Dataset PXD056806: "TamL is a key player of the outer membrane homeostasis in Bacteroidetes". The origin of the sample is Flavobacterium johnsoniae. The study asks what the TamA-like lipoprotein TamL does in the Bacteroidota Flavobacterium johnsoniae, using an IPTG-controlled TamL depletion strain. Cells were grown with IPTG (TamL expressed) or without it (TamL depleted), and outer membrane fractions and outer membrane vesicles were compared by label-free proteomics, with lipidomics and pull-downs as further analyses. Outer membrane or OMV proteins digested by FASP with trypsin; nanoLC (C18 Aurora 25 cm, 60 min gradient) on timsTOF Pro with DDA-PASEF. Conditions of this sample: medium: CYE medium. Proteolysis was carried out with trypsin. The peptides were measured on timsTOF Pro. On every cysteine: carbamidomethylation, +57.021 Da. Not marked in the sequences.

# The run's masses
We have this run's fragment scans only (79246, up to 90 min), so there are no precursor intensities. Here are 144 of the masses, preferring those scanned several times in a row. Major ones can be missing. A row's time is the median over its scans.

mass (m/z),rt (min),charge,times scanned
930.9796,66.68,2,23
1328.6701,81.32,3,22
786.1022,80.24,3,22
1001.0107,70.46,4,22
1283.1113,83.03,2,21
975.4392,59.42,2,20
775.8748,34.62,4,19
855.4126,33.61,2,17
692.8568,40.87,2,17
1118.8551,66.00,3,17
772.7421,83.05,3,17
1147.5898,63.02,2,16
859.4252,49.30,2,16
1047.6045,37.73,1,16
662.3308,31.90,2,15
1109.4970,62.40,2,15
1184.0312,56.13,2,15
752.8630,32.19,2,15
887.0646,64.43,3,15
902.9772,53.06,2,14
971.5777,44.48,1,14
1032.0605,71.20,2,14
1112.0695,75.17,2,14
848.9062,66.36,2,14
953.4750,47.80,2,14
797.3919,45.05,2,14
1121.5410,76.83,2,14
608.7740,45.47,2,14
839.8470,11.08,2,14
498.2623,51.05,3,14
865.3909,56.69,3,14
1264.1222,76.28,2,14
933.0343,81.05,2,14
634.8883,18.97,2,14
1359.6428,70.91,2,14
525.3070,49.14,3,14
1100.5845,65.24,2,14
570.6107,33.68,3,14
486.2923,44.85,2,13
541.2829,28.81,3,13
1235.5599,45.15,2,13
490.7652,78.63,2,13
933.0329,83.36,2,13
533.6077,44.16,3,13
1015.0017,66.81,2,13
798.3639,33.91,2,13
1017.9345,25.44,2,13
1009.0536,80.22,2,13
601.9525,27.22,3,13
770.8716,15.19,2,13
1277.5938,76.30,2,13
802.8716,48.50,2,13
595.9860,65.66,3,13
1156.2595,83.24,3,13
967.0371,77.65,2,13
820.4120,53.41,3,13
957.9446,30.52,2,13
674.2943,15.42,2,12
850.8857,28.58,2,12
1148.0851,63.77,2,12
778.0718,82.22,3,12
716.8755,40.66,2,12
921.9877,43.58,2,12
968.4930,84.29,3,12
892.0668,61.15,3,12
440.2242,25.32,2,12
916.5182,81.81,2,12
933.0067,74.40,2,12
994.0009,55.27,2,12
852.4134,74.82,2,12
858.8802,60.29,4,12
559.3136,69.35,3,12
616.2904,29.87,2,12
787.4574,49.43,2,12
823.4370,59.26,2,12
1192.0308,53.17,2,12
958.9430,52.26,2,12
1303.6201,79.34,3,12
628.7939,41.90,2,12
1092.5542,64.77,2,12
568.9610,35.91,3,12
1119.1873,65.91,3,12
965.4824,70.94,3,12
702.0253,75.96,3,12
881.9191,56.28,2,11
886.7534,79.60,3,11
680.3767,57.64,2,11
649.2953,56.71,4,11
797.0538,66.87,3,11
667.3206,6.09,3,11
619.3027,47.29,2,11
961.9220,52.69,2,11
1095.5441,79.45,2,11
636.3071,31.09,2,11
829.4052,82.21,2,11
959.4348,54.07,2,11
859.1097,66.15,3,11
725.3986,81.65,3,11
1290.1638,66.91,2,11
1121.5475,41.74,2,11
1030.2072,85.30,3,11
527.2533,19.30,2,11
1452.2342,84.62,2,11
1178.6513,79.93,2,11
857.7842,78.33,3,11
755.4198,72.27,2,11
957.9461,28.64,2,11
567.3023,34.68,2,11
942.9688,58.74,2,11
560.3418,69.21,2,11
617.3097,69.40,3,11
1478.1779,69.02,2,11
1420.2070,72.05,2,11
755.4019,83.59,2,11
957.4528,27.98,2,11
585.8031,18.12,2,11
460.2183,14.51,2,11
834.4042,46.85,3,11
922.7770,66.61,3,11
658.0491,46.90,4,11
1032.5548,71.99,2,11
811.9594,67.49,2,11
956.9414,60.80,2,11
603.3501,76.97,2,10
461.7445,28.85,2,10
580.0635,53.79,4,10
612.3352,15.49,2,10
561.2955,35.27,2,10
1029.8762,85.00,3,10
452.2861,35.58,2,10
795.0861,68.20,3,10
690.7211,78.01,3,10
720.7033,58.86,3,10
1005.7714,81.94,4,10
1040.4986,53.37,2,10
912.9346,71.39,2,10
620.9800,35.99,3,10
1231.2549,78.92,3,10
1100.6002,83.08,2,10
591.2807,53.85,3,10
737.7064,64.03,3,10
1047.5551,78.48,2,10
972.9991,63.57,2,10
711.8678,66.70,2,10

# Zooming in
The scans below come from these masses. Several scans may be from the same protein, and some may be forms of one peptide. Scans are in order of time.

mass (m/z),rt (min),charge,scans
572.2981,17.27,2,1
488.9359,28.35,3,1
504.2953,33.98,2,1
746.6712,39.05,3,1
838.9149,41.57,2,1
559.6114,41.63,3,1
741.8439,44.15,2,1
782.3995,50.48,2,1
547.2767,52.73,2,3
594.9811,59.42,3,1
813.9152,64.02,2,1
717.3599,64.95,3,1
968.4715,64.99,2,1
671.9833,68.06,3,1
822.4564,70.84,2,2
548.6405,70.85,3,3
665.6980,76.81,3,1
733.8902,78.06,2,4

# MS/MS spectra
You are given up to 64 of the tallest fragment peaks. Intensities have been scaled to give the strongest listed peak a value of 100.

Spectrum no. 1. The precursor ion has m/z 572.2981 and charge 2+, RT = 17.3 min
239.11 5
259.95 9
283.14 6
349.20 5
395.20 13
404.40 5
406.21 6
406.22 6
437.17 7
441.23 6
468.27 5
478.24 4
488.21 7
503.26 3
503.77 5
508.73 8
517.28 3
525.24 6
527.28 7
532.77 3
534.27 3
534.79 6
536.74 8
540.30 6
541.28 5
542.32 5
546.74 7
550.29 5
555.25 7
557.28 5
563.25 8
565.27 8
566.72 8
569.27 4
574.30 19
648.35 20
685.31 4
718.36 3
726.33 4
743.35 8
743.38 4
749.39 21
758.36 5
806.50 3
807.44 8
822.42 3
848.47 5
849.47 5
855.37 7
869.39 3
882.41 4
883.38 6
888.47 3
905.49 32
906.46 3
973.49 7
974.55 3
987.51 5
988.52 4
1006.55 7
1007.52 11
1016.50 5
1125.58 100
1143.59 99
Annotated peaks: [(1143.59, "parent"), (905.49, "y8"), (749.39, "y6"), (648.35, "y5"), (395.20, "b4"), (1006.55, "y9"), (406.21, "y3-NH3"), (503.77, "y9 2+"), (849.47, "y7 iso1"), (848.47, "y7"), (988.52, "y9-H2O"), (478.24, "b5-H2O"), (822.42, "b8"), (888.47, "y8-NH3"), (534.27, "y4-NH3")]
Candidate: HTGVTPQTFR (99%)

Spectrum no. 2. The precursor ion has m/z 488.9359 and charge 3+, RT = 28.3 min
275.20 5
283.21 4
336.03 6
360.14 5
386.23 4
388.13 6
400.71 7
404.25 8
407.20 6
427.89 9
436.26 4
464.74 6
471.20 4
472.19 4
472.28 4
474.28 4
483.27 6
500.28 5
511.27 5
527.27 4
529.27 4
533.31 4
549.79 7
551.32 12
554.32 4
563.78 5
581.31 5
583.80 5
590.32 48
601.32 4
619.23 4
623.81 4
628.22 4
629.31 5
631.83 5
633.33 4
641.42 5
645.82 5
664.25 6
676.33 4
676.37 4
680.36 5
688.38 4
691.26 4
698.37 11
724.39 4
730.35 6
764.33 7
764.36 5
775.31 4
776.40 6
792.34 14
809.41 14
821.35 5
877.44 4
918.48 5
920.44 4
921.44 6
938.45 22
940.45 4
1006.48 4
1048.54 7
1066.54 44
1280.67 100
Annotated peaks: [(1280.67, "y10"), (590.32, "y9 2+"), (1066.54, "y8"), (938.45, "y7"), (809.41, "y6"), (551.32, "y4"), (404.25, "y3"), (1048.54, "y8-H2O"), (388.13, "int(EEE)"), (581.31, "y9-H2O 2+"), (631.83, "y10-H2O 2+"), (680.36, "y5"), (920.44, "y7-H2O"), (533.31, "y4-H2O"), (688.38, "y11-H2O 2+")]
Candidate: ALTLKEEEFEKK (99%)

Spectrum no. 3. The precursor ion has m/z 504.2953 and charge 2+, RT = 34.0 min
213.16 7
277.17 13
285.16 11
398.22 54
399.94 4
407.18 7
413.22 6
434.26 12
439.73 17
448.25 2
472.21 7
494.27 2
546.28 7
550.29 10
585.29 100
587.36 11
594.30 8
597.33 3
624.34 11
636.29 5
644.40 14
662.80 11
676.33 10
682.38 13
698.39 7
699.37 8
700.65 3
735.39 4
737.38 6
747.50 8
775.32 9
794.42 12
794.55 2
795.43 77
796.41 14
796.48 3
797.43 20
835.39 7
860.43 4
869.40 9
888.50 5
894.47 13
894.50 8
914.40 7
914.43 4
Annotated peaks: [(585.29, "y4"), (797.43, "y6"), (894.50, "y7"), (472.21, "y3")]
Candidate: LPIVIHCR (35%)

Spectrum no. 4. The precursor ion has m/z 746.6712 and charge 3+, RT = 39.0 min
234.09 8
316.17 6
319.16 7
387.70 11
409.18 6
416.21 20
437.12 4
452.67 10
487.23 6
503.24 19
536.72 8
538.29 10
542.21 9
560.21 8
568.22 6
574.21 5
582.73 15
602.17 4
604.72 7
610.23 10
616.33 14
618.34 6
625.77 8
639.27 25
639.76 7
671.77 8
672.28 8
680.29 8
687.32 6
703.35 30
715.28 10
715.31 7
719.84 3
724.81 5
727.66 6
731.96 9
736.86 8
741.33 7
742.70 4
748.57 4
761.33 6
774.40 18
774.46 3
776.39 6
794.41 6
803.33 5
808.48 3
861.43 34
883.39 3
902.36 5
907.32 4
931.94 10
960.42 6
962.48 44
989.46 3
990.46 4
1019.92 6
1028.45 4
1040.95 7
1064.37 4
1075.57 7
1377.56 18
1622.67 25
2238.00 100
Annotated peaks: [(2238.00, "parent"), (962.48, "y10"), (861.43, "y9"), (703.35, "y7"), (1622.67, "b14"), (416.21, "y4"), (503.24, "y5"), (774.40, "y8"), (1377.56, "b11"), (616.33, "y6"), (387.70, "y8 2+"), (452.67, "b7 2+"), (538.29, "y11 2+"), (931.94, "y17 2+"), (680.29, "b11-H2O 2+"), (234.09, "a2"), (1075.57, "y11"), (319.16, "y3"), (960.42, "b17 2+"), (803.33, "b14-NH3 2+"), (1064.37, "b8")]
Candidate: TCNNYNHCVLTSASISPDGK (99%)

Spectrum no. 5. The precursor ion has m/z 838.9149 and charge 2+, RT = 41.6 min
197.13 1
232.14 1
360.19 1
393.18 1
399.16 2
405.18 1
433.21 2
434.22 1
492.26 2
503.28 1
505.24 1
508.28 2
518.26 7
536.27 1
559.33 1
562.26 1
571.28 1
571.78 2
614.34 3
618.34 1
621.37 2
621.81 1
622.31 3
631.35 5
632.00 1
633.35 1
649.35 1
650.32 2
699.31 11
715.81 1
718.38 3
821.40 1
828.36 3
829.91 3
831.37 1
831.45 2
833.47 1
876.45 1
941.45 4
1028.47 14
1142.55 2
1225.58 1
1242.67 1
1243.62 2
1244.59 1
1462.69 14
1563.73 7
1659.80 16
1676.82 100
Annotated peaks: [(1676.82, "parent"), (1462.69, "y13"), (1028.47, "y9"), (699.31, "y6"), (1563.73, "y14"), (518.26, "b5-H2O"), (631.35, "b6-H2O"), (941.45, "y8"), (828.36, "y7"), (829.91, "parent-H2O 2+"), (718.38, "b7-H2O"), (508.28, "a5"), (433.21, "y4"), (650.32, "y12 2+"), (831.45, "b8-H2O"), (197.13, "b2-H2O"), (621.81, "y11 2+"), (649.35, "b6"), (536.27, "b5"), (571.28, "y10 2+"), (562.26, "y5"), (1225.58, "y11-NH3"), (360.19, "b3-H2O")]
Candidate: LTYGTISLEHESNGR (99%)

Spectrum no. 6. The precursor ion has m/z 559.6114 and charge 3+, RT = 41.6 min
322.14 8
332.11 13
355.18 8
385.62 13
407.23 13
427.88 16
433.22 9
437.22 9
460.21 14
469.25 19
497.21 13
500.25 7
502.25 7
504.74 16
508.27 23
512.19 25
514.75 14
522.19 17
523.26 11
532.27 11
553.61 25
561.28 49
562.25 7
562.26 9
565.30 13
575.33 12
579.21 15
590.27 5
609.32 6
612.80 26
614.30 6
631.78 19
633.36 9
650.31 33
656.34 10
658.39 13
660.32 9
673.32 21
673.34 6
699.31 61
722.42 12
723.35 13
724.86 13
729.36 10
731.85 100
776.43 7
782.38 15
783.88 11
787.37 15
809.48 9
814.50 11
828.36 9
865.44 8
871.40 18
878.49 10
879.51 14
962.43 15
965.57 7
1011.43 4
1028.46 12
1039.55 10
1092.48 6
Same neutral mass as scan 5, in a different charge state and at about the same time. The peaks in common include that scan's y4, y5, y6, y7, y9 and y12 2+.
Annotated peaks: [(731.85, "y13 2+"), (699.31, "y6"), (650.31, "y12 2+"), (612.80, "y11-H2O 2+"), (553.61, "parent-H2O 3+"), (782.38, "y14 2+"), (514.75, "y9 2+"), (723.35, "b13 2+"), (1028.46, "y9"), (562.26, "y5"), (828.36, "y7"), (433.22, "y4"), (1011.43, "y9-NH3")]
Candidate: LTYGTISLEHESNGR (99%)

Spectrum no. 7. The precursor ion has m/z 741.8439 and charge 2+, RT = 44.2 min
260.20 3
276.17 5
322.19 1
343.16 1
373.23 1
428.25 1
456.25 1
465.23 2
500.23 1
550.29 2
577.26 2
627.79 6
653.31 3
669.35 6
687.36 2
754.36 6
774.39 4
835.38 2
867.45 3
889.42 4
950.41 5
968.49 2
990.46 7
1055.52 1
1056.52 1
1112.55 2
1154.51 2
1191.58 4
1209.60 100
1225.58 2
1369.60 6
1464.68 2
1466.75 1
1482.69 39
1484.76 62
Annotated peaks: [(1482.69, "parent"), (990.46, "y8"), (669.35, "y5-H2O"), (1369.60, "y11"), (627.79, "y10 2+"), (889.42, "y7"), (774.39, "y6"), (687.36, "y5"), (577.26, "y9 2+"), (550.29, "y4"), (322.19, "y2")]
Candidate: IDTYTDSHDIFR (90%)

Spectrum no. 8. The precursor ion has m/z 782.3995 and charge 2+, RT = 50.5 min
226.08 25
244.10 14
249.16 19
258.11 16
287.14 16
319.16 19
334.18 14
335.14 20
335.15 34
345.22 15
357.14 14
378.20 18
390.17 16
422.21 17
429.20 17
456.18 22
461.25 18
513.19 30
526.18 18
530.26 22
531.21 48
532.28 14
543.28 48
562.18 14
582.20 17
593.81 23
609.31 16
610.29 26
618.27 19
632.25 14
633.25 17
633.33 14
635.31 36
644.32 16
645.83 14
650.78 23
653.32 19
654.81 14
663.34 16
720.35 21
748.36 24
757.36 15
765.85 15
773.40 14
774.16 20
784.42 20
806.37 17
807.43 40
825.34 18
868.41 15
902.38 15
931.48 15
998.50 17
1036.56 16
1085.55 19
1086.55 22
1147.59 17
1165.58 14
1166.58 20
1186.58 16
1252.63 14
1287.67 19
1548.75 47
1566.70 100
Annotated peaks: [(543.28, "y9 2+"), (335.15, "y2"), (593.81, "y10 2+"), (1086.55, "y9 iso1"), (1287.67, "y11"), (1085.55, "y9"), (249.16, "a2"), (378.20, "b3"), (461.25, "b4-H2O"), (422.21, "y7-NH3 2+"), (644.32, "y11 2+"), (1186.58, "y10"), (931.48, "b8"), (773.40, "parent-H2O 2+")]
Candidate: LYTTPQNLNAICR (90%)

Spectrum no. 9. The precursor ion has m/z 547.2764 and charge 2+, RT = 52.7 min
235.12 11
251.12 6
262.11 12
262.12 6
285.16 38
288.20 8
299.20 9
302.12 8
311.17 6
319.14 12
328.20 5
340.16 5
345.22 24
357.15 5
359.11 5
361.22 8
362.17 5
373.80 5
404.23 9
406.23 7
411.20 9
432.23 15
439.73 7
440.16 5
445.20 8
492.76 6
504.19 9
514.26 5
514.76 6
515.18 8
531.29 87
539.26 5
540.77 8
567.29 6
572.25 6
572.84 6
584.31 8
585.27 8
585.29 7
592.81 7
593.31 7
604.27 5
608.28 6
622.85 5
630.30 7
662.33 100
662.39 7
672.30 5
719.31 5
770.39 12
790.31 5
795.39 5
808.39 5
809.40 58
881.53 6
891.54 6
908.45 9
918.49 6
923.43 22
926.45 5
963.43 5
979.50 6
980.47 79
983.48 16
Annotated peaks: [(662.33, "y6"), (531.29, "y5"), (980.47, "y9"), (809.40, "y7"), (285.16, "b3"), (345.22, "y3"), (923.43, "y8"), (432.23, "b4"), (319.14, "int(GNF)"), (404.23, "a4"), (288.20, "y2"), (262.12, "int(NF)"), (328.20, "y3-NH3"), (514.26, "y5-NH3"), (963.43, "y9-NH3")]
Candidate: IGNFMADGIR (99%)

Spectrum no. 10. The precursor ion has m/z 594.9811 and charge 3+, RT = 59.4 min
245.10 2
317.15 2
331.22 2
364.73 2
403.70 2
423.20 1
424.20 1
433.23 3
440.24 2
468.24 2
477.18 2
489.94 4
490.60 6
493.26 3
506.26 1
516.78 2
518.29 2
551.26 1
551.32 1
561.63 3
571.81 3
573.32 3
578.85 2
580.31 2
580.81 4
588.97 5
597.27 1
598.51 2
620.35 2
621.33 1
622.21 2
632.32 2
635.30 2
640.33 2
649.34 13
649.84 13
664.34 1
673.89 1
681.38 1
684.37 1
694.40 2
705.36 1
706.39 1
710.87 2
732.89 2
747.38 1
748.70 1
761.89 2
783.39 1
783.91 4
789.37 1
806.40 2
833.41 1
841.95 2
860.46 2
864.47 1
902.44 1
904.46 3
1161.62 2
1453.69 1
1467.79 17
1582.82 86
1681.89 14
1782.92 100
Annotated peaks: [(1782.92, "parent"), (1582.82, "y13"), (1467.79, "y12"), (1681.89, "y14"), (649.34, "y10 2+"), (649.84, "y10 2+ iso1"), (588.97, "parent-H2O 3+"), (489.94, "y12 3+"), (580.81, "y9 2+"), (571.81, "y9-H2O 2+"), (331.22, "y2"), (403.70, "y6 2+"), (468.24, "b5-H2O"), (516.78, "y8 2+"), (640.33, "y10-H2O 2+"), (806.40, "y6"), (783.39, "y13-NH3 2+"), (705.36, "y5"), (864.47, "b8"), (789.37, "y6-NH3"), (902.44, "y7-NH3")]
Candidate: TVDGIHQILTQMDRR (99%)

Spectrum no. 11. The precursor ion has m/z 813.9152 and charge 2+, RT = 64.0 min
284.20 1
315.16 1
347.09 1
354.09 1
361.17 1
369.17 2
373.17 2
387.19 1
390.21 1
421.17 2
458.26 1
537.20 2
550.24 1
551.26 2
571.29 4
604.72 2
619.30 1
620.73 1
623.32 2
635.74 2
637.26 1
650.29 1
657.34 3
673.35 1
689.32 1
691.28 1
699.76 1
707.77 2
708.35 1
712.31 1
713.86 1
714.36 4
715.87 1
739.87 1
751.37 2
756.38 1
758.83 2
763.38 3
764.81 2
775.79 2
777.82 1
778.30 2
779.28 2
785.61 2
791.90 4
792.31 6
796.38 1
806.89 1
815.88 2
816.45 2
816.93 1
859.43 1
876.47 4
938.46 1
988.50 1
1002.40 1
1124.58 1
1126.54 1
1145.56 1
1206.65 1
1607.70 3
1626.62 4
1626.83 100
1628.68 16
Annotated peaks: [(1626.83, "parent"), (571.29, "y9 2+"), (876.47, "y7"), (763.38, "y6"), (623.32, "b6"), (751.37, "b7"), (373.17, "b4"), (713.86, "y12 2+"), (650.29, "y5"), (859.43, "y7-NH3"), (1206.65, "b11")]
Candidate: TVDGIHQILTQMDR (90%)

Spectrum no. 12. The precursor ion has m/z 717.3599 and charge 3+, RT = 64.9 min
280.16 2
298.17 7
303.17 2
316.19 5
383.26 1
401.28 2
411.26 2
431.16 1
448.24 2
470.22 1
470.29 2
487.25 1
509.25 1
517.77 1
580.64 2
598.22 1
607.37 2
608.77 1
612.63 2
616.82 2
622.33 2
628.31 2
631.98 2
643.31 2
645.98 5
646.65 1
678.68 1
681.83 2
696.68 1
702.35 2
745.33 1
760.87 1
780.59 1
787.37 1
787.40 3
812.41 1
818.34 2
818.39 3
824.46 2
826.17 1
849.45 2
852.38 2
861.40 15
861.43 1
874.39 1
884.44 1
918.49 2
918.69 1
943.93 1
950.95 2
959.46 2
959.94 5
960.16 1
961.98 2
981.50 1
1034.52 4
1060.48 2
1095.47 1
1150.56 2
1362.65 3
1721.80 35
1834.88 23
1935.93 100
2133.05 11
Annotated peaks: [(1935.93, "y17"), (1721.80, "y15"), (1834.88, "y16"), (861.40, "y15 2+"), (298.17, "b3-H2O"), (645.98, "y17 3+"), (316.19, "b3"), (1034.52, "y8"), (1362.65, "y11"), (959.46, "y17-H2O 2+"), (681.83, "y11 2+"), (411.26, "b4-H2O"), (884.44, "b9-H2O"), (509.25, "y8-NH3 2+"), (760.87, "y13 2+"), (431.16, "int(DWE)")]
Candidate: TITISNASNVDWEDITKDK (90%)

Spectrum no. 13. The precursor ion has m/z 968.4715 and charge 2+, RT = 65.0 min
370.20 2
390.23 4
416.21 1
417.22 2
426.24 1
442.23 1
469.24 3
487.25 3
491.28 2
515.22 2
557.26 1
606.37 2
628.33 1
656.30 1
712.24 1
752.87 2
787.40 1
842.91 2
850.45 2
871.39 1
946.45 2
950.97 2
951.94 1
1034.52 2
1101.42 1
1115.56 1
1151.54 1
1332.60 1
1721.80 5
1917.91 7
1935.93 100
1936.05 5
Annotated peaks: [(1935.93, "parent"), (1721.80, "y15"), (390.23, "y3"), (487.25, "b5"), (469.24, "b5-H2O"), (1034.52, "y8"), (491.28, "y4"), (787.40, "b8"), (557.26, "b6-NH3"), (416.21, "b4")]
Candidate: TISNASNVDWEDITKDK (90%)

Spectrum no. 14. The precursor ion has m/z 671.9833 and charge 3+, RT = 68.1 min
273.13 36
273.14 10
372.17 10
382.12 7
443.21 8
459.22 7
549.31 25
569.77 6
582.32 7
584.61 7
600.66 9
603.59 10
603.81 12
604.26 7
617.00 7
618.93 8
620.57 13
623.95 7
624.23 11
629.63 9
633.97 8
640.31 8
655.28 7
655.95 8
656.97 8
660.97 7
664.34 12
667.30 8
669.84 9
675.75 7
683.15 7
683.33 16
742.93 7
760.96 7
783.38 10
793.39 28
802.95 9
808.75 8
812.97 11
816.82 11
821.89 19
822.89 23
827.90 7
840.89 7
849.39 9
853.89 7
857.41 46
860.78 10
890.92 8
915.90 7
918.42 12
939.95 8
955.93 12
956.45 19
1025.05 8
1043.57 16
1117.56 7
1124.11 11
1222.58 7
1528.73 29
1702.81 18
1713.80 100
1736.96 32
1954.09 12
Annotated peaks: [(1713.80, "y14"), (857.41, "y14 2+"), (273.13, "a2"), (1528.73, "y12"), (793.39, "y6"), (549.31, "y4"), (821.89, "y13 2+"), (683.33, "y11 2+"), (664.34, "y5"), (372.17, "b3"), (633.97, "y15 3+")]
Candidate: NWANYSDEKLEDFINR (99%)

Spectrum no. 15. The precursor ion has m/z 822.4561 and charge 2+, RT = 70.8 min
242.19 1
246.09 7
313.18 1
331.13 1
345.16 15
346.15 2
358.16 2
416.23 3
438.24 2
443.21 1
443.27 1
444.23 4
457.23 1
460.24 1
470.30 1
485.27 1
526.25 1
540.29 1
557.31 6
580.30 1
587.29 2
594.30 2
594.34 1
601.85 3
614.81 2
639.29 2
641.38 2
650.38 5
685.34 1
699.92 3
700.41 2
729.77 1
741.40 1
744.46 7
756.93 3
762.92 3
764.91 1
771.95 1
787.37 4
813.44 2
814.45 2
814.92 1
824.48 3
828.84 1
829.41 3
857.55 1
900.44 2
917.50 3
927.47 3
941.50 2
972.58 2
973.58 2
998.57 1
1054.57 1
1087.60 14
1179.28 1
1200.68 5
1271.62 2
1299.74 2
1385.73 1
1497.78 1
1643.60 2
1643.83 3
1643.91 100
Annotated peaks: [(1643.91, "parent"), (345.16, "b3"), (1087.60, "y9"), (744.46, "y6"), (246.09, "b2"), (557.31, "b5"), (650.38, "y11 2+"), (1200.68, "y10"), (787.37, "b7"), (444.23, "b4"), (756.93, "y13 2+"), (699.92, "y12 2+"), (416.23, "a4"), (900.44, "b8"), (1299.74, "y11"), (641.38, "y11-H2O 2+"), (972.58, "y8"), (813.44, "parent-H2O 2+"), (1271.62, "b11"), (540.29, "b5-NH3"), (470.30, "y4-NH3"), (857.55, "y7"), (485.27, "int(IKEN)"), (457.23, "int(LDDI)"), (1497.78, "b13")]
Candidate: MNVVLDDIKENIIK (99%)

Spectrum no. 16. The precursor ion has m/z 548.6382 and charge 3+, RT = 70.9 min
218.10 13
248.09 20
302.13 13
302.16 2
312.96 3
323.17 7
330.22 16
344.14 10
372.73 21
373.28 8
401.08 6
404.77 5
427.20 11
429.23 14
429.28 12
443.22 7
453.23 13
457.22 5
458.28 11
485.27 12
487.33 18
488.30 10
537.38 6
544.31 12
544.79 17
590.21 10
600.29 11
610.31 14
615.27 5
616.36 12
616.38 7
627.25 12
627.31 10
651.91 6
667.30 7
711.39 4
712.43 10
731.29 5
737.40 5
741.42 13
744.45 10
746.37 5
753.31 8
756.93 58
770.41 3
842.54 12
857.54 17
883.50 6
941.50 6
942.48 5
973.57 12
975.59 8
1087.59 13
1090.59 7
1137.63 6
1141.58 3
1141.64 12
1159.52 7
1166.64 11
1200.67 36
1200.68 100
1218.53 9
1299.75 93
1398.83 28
The same neutral mass as scan 15, at another charge and at about the same time. Shared peaks include scan 15's y6, y7, y9, y10, y11 and y13 2+.
Annotated peaks: [(1200.68, "y10"), (1299.75, "y11"), (756.93, "y13 2+"), (1398.83, "y12"), (372.73, "y6 2+"), (487.33, "y4"), (857.54, "y7"), (218.10, "a2"), (1087.59, "y9"), (544.31, "y9 2+"), (429.28, "y7 2+"), (616.36, "y5"), (427.20, "b4-NH3"), (744.45, "y6"), (627.31, "b11-H2O 2+"), (373.28, "y3")]
Candidate: MNVVLDDIKENIIK (99%)

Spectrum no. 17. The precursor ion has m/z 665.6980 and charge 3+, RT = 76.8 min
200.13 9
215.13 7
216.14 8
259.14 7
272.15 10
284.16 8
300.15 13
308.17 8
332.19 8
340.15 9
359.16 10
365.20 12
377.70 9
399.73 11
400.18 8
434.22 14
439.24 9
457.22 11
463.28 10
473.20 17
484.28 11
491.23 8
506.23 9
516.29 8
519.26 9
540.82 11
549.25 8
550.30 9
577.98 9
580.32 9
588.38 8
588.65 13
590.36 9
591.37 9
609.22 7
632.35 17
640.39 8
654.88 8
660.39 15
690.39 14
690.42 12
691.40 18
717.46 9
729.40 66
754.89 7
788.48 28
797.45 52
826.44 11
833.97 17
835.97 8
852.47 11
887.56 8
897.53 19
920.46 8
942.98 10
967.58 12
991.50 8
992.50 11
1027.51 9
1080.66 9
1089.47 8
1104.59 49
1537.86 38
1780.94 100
Annotated peaks: [(1780.94, "y17"), (797.45, "y7"), (1537.86, "y15"), (660.39, "y6"), (690.39, "y13 2+"), (434.22, "y4"), (300.15, "int(AEV)"), (540.82, "y10 2+"), (484.28, "y9 2+"), (590.36, "y11 2+"), (308.17, "int(AVH)"), (654.88, "y12 2+")]
Candidate: TLDQSAAEVIAVHIISEAK (99%)

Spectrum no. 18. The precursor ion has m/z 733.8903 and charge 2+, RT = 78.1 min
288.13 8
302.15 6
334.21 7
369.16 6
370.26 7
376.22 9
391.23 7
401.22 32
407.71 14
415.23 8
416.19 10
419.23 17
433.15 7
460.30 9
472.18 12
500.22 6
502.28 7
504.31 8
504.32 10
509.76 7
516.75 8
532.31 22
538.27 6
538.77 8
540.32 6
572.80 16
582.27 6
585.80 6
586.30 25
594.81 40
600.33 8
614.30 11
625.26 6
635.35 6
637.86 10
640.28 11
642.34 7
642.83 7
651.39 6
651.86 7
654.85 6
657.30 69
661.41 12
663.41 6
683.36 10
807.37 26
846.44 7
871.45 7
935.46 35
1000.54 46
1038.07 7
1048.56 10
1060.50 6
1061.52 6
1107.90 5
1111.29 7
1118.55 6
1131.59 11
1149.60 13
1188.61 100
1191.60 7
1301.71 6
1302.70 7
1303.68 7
Annotated peaks: [(1188.61, "b11"), (1000.54, "b9"), (594.81, "b11 2+"), (935.46, "y8"), (401.22, "b4-H2O"), (807.37, "y7"), (586.30, "b11-NH3 2+"), (532.31, "b5"), (419.23, "b4"), (1149.60, "y10"), (1131.59, "b10"), (1048.56, "y9"), (642.34, "b12-H2O 2+"), (642.83, "b12-NH3 2+"), (1301.71, "b12"), (585.80, "b11-H2O 2+")]
Candidate: LGFTIKPENMGIF (99%)

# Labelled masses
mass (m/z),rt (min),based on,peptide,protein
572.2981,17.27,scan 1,HTGVTPQTFR,"Transcriptional regulator, AraC family (A5FFK1)"
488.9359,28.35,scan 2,ALTLKEEEFEKK,Hypothetical lipoprotein (A5FD71)
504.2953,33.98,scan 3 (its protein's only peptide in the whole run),LPIVIHCR (only a guess),"TatD DNase family protein (A0A1M5H2F6), if the peptide is right (rests on one peptide)"
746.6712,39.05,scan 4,TCNNYNHCVLTSASISPDGK,Hypothetical lipoprotein (A5FA36)
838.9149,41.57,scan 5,LTYGTISLEHESNGR,Phosphatidylcholine 1-acylhydrolase (A0A1M5IGF8)
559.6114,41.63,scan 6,LTYGTISLEHESNGR,Phosphatidylcholine 1-acylhydrolase (A0A1M5IGF8)
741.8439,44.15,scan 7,IDTYTDSHDIFR,Acyl carrier protein phosphodiesterase (A5FBB0)
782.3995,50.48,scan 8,LYTTPQNLNAICR,"Transcriptional regulator, AraC family (A5FFK1)"
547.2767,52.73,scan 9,IGNFMADGIR,Acyl carrier protein phosphodiesterase (A5FBB0)
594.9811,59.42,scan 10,TVDGIHQILTQMDRR,Acyl carrier protein phosphodiesterase (A5FBB0)
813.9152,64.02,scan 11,TVDGIHQILTQMDR,Acyl carrier protein phosphodiesterase (A5FBB0)
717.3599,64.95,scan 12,TITISNASNVDWEDITKDK,Hypothetical lipoprotein (A5FA36)
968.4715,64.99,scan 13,TISNASNVDWEDITKDK,Hypothetical lipoprotein (A5FA36)
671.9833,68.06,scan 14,NWANYSDEKLEDFINR,Acyl carrier protein phosphodiesterase (A5FBB0)
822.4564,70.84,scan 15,MNVVLDDIKENIIK,Hypothetical lipoprotein (A5FD71)
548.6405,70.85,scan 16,MNVVLDDIKENIIK,Hypothetical lipoprotein (A5FD71)
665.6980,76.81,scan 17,TLDQSAAEVIAVHIISEAK,"Transcriptional regulator, AraC family (A5FFK1)"
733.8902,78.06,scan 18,LGFTIKPENMGIF,Phosphatidylcholine 1-acylhydrolase (A0A1M5IGF8)

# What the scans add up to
- Scans 1, 8 and 17: 3 peptides of Transcriptional regulator, AraC family (Fjoh_2992, A5FFK1). These scans cover residues 191-203, 205-223 and 255-264 of its 266 residues.
- Scans 2, 15 and 16: 2 peptides of Hypothetical lipoprotein (Fjoh_3831, A5FD71). These scans cover residues 31-42 and 153-166 of its 191 residues.
- Scans 4, 12 and 13: 3 peptides of Hypothetical lipoprotein (Fjoh_4930, A5FA36). These scans cover residues 73-91 and 199-218 of its 286 residues.
- Scans 5, 6 and 18: 2 peptides of Phosphatidylcholine 1-acylhydrolase (SAMN05444388_10277, A0A1M5IGF8). These scans cover residues 127-141 and 261-273 of its 273 residues.
- Scans 7, 9, 10, 11 and 14: 5 peptides of Acyl carrier protein phosphodiesterase (Fjoh_4505, A5FBB0). These scans cover residues 18-27, 48-59, 88-103 and 137-151 of its 194 residues.